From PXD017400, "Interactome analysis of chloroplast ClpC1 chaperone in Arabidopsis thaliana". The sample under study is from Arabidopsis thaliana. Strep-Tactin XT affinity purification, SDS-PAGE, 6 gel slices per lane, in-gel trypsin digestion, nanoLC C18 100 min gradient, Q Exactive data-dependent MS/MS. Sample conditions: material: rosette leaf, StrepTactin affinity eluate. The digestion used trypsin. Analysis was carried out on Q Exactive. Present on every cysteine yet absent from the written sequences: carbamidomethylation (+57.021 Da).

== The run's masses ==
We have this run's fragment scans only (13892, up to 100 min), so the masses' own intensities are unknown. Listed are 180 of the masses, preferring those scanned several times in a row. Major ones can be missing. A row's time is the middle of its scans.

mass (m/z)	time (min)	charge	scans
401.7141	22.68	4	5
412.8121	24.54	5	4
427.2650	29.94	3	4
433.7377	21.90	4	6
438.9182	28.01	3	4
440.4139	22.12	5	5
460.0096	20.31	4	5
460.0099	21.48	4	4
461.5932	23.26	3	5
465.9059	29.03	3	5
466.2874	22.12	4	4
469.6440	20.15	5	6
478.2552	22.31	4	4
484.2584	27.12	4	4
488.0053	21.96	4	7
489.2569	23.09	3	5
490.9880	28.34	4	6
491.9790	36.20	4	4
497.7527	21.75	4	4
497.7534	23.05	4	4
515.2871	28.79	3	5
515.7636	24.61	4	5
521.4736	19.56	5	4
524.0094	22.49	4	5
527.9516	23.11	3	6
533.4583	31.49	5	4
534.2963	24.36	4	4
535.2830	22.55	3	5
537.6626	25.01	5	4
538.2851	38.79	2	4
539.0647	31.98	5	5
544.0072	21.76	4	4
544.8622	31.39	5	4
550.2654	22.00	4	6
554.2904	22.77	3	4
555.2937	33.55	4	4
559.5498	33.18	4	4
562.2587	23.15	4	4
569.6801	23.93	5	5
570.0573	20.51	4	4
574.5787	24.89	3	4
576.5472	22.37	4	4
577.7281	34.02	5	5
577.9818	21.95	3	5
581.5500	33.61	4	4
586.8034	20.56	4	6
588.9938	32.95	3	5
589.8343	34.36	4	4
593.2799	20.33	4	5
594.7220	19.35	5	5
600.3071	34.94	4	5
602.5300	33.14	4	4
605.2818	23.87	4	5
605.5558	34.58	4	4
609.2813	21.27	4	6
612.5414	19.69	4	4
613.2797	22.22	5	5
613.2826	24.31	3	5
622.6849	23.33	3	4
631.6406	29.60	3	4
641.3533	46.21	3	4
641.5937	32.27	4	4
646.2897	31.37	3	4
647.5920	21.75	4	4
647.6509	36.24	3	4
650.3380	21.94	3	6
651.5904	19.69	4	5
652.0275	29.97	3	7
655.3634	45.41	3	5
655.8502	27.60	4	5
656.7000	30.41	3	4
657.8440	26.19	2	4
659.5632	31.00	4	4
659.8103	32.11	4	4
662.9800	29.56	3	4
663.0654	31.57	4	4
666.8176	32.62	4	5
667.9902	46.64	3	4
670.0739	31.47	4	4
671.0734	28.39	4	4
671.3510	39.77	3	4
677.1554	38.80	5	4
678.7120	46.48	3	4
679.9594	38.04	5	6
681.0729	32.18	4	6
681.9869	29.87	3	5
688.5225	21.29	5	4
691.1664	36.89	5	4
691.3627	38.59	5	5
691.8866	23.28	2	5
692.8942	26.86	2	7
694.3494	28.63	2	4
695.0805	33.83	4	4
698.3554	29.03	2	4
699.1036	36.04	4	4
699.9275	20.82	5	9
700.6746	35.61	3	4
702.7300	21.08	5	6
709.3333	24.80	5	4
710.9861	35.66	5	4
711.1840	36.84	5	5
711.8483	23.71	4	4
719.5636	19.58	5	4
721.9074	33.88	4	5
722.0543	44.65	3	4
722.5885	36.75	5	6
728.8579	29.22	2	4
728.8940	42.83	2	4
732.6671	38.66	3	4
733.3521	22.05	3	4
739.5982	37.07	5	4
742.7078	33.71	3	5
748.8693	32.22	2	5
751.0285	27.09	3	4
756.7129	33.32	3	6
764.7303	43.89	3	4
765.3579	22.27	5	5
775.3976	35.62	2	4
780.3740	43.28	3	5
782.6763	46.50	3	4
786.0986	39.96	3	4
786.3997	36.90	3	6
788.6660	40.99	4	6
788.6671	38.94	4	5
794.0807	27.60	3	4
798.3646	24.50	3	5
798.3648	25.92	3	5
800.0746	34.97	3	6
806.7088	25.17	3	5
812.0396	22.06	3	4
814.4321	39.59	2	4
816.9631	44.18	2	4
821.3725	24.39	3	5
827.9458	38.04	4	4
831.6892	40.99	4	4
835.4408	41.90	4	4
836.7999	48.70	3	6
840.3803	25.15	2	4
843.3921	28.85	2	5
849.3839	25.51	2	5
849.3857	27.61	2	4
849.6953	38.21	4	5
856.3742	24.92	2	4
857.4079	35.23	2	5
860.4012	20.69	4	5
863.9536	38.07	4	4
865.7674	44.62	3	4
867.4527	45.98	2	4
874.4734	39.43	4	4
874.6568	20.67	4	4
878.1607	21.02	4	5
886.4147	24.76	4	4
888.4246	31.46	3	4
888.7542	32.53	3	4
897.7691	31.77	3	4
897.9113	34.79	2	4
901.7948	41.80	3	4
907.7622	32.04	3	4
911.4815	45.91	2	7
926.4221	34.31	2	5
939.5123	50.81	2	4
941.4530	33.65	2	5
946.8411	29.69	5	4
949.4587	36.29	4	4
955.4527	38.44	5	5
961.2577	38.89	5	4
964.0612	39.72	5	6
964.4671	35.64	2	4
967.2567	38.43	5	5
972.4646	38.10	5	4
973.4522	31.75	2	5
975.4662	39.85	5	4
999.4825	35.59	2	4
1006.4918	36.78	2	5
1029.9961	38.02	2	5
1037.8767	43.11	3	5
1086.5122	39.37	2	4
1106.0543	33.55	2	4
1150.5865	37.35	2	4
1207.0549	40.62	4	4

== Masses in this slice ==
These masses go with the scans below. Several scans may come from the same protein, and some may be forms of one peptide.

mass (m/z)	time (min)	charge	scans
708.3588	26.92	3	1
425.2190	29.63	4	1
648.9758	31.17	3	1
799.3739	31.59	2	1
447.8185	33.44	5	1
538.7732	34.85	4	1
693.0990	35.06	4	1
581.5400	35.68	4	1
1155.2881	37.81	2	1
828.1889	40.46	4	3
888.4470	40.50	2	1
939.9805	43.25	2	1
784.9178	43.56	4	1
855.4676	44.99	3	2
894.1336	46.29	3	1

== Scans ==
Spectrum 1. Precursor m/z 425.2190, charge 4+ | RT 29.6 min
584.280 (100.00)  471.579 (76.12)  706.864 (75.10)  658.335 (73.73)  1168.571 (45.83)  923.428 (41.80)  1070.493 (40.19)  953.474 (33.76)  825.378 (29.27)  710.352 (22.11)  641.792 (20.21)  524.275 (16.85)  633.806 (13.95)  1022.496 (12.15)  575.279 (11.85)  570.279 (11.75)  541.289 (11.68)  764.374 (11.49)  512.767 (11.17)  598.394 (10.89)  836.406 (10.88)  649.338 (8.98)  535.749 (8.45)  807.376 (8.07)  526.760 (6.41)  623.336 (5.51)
Annotated peaks: 524.275 y4 | 710.352 y5 +W | 825.378 y6 +D | 953.474 y7 +K | 541.289 y8^2 +K | 658.335 y10^2 +FS | 706.864 y11^2 +P | 471.579 y11^3 | 764.374 y12^2 +D | 807.376 y6-H2O | 649.338 y10-H2O^2
Top candidate: AVDPFSKKDWYDVK
Confidence in the match: high, 99%

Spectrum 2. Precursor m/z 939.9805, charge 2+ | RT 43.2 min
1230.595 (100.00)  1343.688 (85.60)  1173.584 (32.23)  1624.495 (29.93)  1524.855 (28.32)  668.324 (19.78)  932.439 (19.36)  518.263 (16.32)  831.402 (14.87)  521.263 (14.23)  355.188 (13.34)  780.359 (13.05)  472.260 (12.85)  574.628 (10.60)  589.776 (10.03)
Annotated peaks: 521.263 y5 | 668.324 y6 +F | 831.402 y7 +Y | 932.439 y8 +T | 1173.584 y10 +LQ | 1230.595 y11 +G | 1343.688 y12 +L | 518.263 b5-H2O
Top candidate: ATYSLLGLQTYFTSGEK
Confidence in the match: fairly high, 90%

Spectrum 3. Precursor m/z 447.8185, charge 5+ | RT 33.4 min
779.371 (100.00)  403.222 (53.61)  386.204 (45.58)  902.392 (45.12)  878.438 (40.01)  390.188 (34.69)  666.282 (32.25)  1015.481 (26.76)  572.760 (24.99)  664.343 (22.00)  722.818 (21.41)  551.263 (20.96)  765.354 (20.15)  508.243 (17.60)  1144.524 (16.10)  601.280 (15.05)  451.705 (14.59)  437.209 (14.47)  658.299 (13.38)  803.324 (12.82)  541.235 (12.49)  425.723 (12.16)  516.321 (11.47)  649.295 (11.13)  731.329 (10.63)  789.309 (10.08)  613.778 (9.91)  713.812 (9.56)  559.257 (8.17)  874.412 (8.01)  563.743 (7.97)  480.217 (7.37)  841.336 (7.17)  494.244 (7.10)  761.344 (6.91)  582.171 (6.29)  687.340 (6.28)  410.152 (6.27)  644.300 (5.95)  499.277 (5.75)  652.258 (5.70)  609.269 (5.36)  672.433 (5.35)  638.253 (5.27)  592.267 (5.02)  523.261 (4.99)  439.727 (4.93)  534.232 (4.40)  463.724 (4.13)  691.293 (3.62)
Annotated peaks: 403.222 y4 | 516.321 y5 +I | 437.209 b4 | 551.263 b5 +N | 664.343 b6 +I | 803.324 b7 +D(+23.96) | 902.392 b8 +V | 451.705 b8^2 | 1015.481 b9 +L | 508.243 b9^2 | 1144.524 b10 +E | 572.760 b10^2 | 601.280 b11^2 +G | 658.299 b12^2 +N | 722.818 b13^2 +E | 386.204 y4-NH3 | 534.232 b5-NH3 | 592.267 b11-H2O^2 | 649.295 b12-H2O^2 | 713.812 b13-H2O^2 | 523.261 a5
Top candidate: LGEHNIDVLEGNEQFINAAK with an aluminium ion in place of three protons (+23.958 Da); the site is not settled
Confidence in the match: fairly high, 90%

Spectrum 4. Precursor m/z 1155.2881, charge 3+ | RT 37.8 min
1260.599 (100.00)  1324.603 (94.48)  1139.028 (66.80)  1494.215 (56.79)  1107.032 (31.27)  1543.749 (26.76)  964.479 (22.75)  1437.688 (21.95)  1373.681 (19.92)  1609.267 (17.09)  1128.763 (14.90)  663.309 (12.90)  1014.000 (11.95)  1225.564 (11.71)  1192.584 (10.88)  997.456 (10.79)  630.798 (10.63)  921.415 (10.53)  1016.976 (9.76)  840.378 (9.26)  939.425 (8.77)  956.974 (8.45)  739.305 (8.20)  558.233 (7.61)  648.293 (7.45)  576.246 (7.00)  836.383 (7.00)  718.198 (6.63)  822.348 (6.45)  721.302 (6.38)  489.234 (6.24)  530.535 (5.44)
Annotated peaks: nothing assigned
Top candidate: no confident match

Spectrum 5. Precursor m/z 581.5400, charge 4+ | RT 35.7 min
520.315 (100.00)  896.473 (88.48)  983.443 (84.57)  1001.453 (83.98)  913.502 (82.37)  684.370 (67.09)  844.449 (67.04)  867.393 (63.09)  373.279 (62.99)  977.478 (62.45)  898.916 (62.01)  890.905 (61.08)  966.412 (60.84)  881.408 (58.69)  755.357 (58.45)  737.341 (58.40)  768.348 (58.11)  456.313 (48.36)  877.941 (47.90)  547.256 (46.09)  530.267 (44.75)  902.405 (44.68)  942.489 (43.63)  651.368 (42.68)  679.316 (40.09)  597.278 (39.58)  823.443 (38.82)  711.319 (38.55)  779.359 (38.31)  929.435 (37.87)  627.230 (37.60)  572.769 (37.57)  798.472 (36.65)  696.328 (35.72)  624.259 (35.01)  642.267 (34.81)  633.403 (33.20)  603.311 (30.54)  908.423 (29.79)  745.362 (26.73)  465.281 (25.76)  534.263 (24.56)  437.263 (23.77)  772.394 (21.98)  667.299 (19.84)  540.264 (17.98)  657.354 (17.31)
Annotated peaks: 373.279 y3 +LIK | 520.315 y4 +M(+15.99) | 633.403 y5 +I | 772.394 y6 +D(+23.96) | 1001.453 y8 +DN | 881.408 y15^2 | 737.341 y19^3 | 465.281 b4 | 823.443 b7 +PNF | 902.405 b16^2 | 456.313 y4-CH4SO | 755.357 y6-NH3 | 983.443 y8-H2O | 977.478 b9-NH3
Top candidate: IITHPNFNGNTLDNDIM(+15.99)LIK, carrying an aluminium ion in place of three protons (+23.958 Da) at an undetermined site
Confidence in the match: low, 40%
Next best: none of these (low, 60%)

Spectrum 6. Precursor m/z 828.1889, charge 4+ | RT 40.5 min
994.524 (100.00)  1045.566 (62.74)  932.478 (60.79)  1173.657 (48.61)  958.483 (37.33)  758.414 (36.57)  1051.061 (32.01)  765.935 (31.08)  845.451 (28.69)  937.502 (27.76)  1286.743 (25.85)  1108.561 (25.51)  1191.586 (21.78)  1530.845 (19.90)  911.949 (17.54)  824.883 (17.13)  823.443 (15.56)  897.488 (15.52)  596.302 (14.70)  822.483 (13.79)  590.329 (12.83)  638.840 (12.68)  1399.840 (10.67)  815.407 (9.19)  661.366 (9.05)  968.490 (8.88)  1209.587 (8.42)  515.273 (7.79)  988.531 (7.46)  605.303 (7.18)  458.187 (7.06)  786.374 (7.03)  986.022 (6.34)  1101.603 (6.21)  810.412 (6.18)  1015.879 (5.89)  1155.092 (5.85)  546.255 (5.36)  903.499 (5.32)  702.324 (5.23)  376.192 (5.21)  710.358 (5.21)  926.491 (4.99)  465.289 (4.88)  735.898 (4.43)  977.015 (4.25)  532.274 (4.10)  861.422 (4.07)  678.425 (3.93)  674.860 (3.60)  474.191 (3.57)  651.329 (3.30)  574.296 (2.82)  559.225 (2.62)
Annotated peaks: 376.192 y3 +NSR | 590.329 y5 +TL | 661.366 y6 +A | 758.414 y7 +P | 845.451 y8 +S | 932.478 y9 +S | 1045.566 y10 +L | 1173.657 y11 +K | 1286.743 y12 +I | 1399.840 y13 +L | 1530.845 y14 +M | 765.935 y14^2 | 822.483 y15^2 +I | 1051.061 y19^2 | 1101.603 y20^2 +T | 465.289 b4 | 823.443 b7 +PNF | 937.502 b8 +N | 994.524 b9 +G | 1108.561 b10 +N | 1209.587 b11 +T | 605.303 b11^2 | 986.022 y18-NH3^2 | 1191.586 b11-H2O | 596.302 b11-H2O^2 | 710.358 b13-H2O^2 | 824.883 b15-H2O^2 | 458.187 int LDND
Top candidate: IITHPNFNGNTLDNDIMLIKLSSPATLNSR
Confidence in the match: high, 99%

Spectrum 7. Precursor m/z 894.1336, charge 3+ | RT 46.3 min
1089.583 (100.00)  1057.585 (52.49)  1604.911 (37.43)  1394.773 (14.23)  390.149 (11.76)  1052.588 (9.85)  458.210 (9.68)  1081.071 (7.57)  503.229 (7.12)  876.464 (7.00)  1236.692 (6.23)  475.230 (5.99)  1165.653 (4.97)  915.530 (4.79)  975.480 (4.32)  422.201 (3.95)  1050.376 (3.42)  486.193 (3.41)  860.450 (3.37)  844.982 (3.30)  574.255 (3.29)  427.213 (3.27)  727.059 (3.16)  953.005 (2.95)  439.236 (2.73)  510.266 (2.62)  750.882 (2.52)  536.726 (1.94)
Annotated peaks: 915.530 y8 | 1052.588 y9 +H | 1165.653 y10 +I | 1236.692 y11 +A | 1394.773 y13 +GT | 1604.911 y15 +PL | 876.464 y16^2 +M(+15.99) | 1089.583 y20^2 | 390.149 b4 | 503.229 b5 +L | 1057.585 y20-CH4SO^2 | 1081.071 y20-NH3^2 | 486.193 b5-NH3 | 475.230 a5 | 574.255 int PLTDM(+15.99)
Top candidate: M(+15.99)GNALPLTDM(+15.99)PLGTAIHNIEITLGR
Confidence in the match: fairly high, 90%

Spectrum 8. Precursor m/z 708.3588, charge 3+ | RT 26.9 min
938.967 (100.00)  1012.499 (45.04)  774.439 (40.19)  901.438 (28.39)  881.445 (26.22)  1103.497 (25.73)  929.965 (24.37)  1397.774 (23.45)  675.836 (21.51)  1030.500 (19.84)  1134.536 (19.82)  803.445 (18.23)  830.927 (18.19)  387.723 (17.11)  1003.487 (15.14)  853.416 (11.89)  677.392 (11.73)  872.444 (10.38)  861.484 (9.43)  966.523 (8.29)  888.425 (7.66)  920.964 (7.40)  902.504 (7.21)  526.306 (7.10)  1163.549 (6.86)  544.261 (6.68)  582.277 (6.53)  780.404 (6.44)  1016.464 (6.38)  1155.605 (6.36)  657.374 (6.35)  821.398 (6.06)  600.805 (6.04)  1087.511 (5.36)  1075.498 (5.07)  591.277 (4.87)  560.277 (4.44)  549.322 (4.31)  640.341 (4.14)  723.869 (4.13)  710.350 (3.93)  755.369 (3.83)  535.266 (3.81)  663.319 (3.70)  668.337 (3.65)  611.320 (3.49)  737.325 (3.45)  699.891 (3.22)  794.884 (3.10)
Annotated peaks: 549.322 y5 | 677.392 y7 +GA | 774.439 y8 +P | 387.723 y8^2 | 861.484 y9 +S | 723.869 y14^2 | 780.404 y15^2 +L | 830.927 y16^2 +T | 881.445 y17^2 +T | 938.967 y18^2 +D | 1012.499 y19^2 +F | 1134.536 b10 | 872.444 y17-H2O^2 | 929.965 y18-H2O^2 | 1003.487 y19-H2O^2
Top candidate: VFDTTLRDGEQSPGATLTSK
Confidence in the match: high, 99%

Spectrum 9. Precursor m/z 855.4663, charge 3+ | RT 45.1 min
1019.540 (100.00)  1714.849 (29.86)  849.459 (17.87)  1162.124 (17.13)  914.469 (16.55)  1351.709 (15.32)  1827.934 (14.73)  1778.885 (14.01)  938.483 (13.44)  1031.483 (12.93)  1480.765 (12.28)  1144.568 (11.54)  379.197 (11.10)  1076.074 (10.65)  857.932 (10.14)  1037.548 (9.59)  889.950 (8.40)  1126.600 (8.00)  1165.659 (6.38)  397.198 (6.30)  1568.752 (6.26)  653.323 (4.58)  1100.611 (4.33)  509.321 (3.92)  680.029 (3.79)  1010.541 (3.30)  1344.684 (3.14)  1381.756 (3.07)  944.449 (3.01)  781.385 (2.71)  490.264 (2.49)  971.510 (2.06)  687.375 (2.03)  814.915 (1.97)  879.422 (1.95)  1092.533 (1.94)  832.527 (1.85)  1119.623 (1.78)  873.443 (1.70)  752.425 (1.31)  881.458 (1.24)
Annotated peaks: 752.425 y6 | 881.458 y7 +E | 938.483 y8 +G | 1037.548 y9 +V | 1165.659 y10 +K | 1351.709 y12 +GE | 1480.765 y13 +E | 1714.849 y15 +SF | 857.932 y15^2 | 1827.934 y16 +L | 914.469 y16^2 | 1019.540 y18^2 +PI | 1076.074 y19^2 +L | 1126.600 y20^2 +T | 1162.124 y21^2 +A | 1010.541 y18-H2O^2 | 832.527 b8-H2O | 1381.756 b13-H2O | 1144.568 b21-NH3^2 | 849.459 precursor-H2O^3 | 687.375 int PILSFE
Top candidate: QLATLPILSFEGEKVGETYLDLK
Confidence in the match: high, 99%

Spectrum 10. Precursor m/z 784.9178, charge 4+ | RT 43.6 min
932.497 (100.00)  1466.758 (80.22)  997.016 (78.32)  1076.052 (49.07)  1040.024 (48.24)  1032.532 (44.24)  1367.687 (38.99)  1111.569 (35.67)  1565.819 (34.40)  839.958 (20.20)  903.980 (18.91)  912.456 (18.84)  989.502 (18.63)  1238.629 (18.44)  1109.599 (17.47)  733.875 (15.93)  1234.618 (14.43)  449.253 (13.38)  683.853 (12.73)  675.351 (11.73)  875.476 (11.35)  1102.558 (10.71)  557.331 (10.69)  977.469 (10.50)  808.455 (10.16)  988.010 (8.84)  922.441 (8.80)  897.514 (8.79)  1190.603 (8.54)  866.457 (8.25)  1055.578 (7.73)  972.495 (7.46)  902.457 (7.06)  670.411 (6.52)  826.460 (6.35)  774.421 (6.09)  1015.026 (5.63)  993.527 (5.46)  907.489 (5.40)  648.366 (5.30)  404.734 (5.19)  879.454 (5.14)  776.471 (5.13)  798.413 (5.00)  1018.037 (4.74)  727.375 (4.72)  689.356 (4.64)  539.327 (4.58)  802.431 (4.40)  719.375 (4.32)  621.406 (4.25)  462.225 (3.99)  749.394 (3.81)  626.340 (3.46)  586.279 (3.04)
Annotated peaks: 648.366 y5 | 776.471 y6 +K | 1109.599 y9 +FGE | 1238.629 y10 +E | 1367.687 y11 +E | 1466.758 y12 +V | 733.875 y12^2 | 1565.819 y13 +V | 839.958 y14^2 +I | 875.476 y15^2 +A | 903.980 y16^2 +G | 932.497 y17^2 +G | 997.016 y18^2 +E | 1032.532 y19^2 +A | 1076.052 y20^2 +S | 1111.569 y21^2 +A | 1190.603 y23^2 +SA | 557.331 b6 | 670.411 b7 +L | 675.351 y11-H2O^2 | 774.421 y13-H2O^2 | 866.457 y15-H2O^2 | 988.010 y18-H2O^2 | 1102.558 y21-H2O^2 | 539.327 b6-H2O | 826.460 b9-H2O | 897.514 b10-H2O | 1055.578 b12-H2O
Top candidate: LAISTALSSAASAEGGAIVVEEFGEKFEKPK
Confidence in the match: high, 99%

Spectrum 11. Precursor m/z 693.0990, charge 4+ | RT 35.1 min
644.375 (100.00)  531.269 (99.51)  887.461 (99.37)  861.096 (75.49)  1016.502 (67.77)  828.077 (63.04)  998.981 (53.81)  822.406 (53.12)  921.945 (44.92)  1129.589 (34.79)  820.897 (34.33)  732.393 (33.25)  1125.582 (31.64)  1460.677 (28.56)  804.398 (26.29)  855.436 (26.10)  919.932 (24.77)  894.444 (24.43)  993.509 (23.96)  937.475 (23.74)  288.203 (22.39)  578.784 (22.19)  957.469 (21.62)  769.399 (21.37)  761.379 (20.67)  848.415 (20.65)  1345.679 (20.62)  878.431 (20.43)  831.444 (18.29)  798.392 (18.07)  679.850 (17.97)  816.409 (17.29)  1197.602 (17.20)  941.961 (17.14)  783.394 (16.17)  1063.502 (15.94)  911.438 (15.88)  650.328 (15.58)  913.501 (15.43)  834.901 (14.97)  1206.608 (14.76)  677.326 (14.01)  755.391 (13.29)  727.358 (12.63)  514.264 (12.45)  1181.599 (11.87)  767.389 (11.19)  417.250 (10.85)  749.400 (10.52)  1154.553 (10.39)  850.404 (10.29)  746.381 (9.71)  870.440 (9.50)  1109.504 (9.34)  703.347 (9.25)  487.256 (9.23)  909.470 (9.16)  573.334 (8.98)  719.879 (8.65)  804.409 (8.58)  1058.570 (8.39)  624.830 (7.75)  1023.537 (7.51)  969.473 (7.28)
Annotated peaks: 288.203 y2 +LR | 417.250 y3 +E | 644.375 y5 +LN | 887.461 y7 +NE | 1016.502 y8 +E | 1129.589 y9 +I | 1345.679 y11 +SE | 1460.677 y12 +D | 804.398 y20^3 | 861.096 y22^3 +VA | 937.475 b9 | 1181.599 b11 +PF | 820.897 b15^2 | 941.961 b17^2 +IE | 998.981 b18^2 +N | 1063.502 b19^2 +E | 828.077 b22^3 +LNE | 514.264 y4-NH3 | 755.391 y6-H2O | 870.440 y7-NH3 | 1197.602 y20-NH3^2
Top candidate: STVAASTRYPFKDSEIENELNELR
Confidence in the match: high, 99%

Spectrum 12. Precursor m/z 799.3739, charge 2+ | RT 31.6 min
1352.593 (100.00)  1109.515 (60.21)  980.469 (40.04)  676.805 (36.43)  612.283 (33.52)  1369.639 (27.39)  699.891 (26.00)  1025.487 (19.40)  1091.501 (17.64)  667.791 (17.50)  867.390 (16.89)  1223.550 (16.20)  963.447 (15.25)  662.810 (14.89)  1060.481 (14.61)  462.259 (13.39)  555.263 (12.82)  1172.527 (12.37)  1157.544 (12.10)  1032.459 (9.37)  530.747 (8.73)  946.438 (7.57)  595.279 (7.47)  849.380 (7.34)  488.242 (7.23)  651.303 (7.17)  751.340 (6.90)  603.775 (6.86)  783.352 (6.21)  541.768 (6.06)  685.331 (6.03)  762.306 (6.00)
Annotated peaks: 651.303 b5 | 867.390 b7 +SE | 980.469 b8 +I | 1109.515 b9 +E | 555.263 b9^2 | 1223.550 b10 +N | 612.283 b10^2 | 1352.593 b11 +E | 676.805 b11^2 | 1172.527 y10-H2O | 849.380 b7-H2O | 963.447 b8-NH3 | 1091.501 b9-H2O | 603.775 b10-NH3^2 | 667.791 b11-H2O^2
Top candidate: YPFKDSEIENELN
Confidence in the match: high, 99%

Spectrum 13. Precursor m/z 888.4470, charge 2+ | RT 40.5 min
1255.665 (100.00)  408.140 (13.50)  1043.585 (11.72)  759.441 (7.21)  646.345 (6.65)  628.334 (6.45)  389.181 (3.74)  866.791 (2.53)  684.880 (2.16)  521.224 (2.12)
Annotated peaks: 646.345 y6 | 759.441 y7 +I | 1043.585 y10 +GQV | 1255.665 y12 +PD | 628.334 y12^2 | 684.880 y13^2 +L
Top candidate: NYELPDGQVITIGAER with an M+1 precursor
Confidence in the match: fairly high, 85%
Next best: none of these (very low, 15%)

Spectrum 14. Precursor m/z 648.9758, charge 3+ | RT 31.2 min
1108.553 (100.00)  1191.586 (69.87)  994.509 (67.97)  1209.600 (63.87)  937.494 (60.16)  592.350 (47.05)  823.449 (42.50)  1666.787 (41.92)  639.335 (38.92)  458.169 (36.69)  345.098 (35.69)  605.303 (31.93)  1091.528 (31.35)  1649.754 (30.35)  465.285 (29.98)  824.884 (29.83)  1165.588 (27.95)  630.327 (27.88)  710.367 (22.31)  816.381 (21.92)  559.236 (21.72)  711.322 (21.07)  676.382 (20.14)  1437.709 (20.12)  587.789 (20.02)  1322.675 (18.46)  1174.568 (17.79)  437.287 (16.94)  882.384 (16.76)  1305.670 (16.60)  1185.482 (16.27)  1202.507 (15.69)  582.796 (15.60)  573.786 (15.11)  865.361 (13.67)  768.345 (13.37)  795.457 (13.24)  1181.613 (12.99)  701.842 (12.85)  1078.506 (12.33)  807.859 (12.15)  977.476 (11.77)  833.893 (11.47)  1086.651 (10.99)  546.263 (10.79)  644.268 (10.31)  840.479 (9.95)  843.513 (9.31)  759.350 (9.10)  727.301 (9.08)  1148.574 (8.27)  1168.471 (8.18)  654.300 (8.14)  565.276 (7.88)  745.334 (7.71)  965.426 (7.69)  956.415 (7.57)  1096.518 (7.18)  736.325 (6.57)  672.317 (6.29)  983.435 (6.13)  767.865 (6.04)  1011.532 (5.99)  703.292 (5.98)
Against scan 6, the neutral mass is about 1364.82 Da lighter. The peaks in common include scan 6's b4, b7, b8, b9, b10, b11 and b11^2.
Annotated peaks: 736.325 y6 | 465.285 b4 | 676.382 b6 +PN | 823.449 b7 +F | 937.494 b8 +N | 994.509 b9 +G | 1108.553 b10 +N | 1209.600 b11 +T | 605.303 b11^2 | 1322.675 b12 +L | 1437.709 b13 +D | 1666.787 b15 +ND | 833.893 b15^2 | 559.236 y5-CH4SO | 672.317 y6-CH4SO | 977.476 b9-NH3 | 1091.528 b10-NH3 | 546.263 b10-NH3^2 | 1191.586 b11-H2O | 1305.670 b12-NH3 | 710.367 b13-H2O^2 | 767.865 b14-NH3^2 | 1649.754 b15-NH3 | 824.884 b15-H2O^2 | 437.287 a4 | 1181.613 a11
Top candidate: IITHPNFNGNTLDNDIM(+15.99)
Confidence in the match: high, 99%

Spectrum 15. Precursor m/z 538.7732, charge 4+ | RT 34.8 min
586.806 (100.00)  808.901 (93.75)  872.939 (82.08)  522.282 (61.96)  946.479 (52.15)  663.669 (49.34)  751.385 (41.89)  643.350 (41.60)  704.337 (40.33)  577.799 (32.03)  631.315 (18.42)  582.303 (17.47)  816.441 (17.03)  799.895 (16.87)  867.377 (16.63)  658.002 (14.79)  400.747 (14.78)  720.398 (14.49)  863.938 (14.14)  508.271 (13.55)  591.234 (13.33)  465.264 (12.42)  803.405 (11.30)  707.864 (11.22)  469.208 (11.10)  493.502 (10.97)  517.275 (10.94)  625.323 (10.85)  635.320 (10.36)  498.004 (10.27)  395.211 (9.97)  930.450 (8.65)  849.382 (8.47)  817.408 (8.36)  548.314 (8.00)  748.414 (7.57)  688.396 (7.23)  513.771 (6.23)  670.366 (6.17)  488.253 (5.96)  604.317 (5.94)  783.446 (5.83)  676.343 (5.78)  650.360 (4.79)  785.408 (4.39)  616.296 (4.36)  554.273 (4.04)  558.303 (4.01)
Annotated peaks: 400.747 y6^2 | 465.264 y7^2 +E | 522.282 y8^2 +N | 586.806 y9^2 +E | 643.350 y10^2 +I | 707.864 y11^2 +E | 751.385 y12^2 +S | 808.901 y13^2 +D | 872.939 y14^2 +K | 582.303 y14^3 | 946.479 y15^2 +F | 631.315 y15^3 | 663.669 y16^3 +P | 498.004 y16^4 | 867.377 b7 | 670.366 y5-NH3 | 783.446 y6-NH3 | 513.771 y8-NH3^2 | 577.799 y9-H2O^2 | 799.895 y13-H2O^2 | 863.938 y14-H2O^2 | 849.382 b7-H2O | 488.253 int PFKD
Top candidate: YPFKDSEIENELNELRR
Confidence in the match: high, 99%

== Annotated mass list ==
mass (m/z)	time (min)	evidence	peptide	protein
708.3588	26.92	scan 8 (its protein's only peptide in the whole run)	VFDTTLRDGEQSPGATLTSK	IPMS1 (rests on one peptide)
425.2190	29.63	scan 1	AVDPFSKKDWYDVK	RPS3AA (or a close relative)
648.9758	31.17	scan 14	IITHPNFNGNTLDNDIM(+15.99)	Trypsin (P00761) of Sus scrofa, a contaminant
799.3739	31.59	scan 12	YPFKDSEIENELN	VIPP1
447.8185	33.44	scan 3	LGEHNIDVLEGNEQFINAAK and an aluminium ion in place of three protons (+23.958 Da), position not fixed by the fragments	Trypsin (P00761) of Sus scrofa, a contaminant
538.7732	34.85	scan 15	YPFKDSEIENELNELRR	VIPP1
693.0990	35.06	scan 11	STVAASTRYPFKDSEIENELNELR	VIPP1
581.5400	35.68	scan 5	IITHPNFNGNTLDNDIM(+15.99)LIK and an aluminium ion in place of three protons (+23.958 Da), position not fixed by the fragments (only a guess)	Trypsin (P00761) of Sus scrofa, a contaminant, if the peptide is right
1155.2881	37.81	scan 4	unassigned	-
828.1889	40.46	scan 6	IITHPNFNGNTLDNDIMLIKLSSPATLNSR	Trypsin (P00761) of Sus scrofa, a contaminant
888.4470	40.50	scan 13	NYELPDGQVITIGAER with an M+1 precursor	ACT8 (or a close relative)
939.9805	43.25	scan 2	ATYSLLGLQTYFTSGEK	ENGD-2
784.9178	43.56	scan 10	LAISTALSSAASAEGGAIVVEEFGEKFEKPK	RPL4
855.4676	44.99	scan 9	QLATLPILSFEGEKVGETYLDLK	RPL4
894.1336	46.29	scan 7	M(+15.99)GNALPLTDM(+15.99)PLGTAIHNIEITLGR	rpl2-A

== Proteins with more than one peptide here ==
- Scans 3, 6 and 14: 3 peptides of Trypsin (P00761, Sus scrofa), a common contaminant. These scans cover residues 58-107 of its 231 residues. Scan 5 may belong here too.
- Scans 9 and 10: 2 peptides of Large ribosomal subunit protein uL4c (RPL4, O50061). These scans cover residues 50-72 and 158-188 of its 282 residues.
- Scans 11, 12 and 15: 3 peptides of Membrane-associated protein VIPP1, chloroplastic (VIPP1, O80796). These scans cover residues 301-325 of its 330 residues.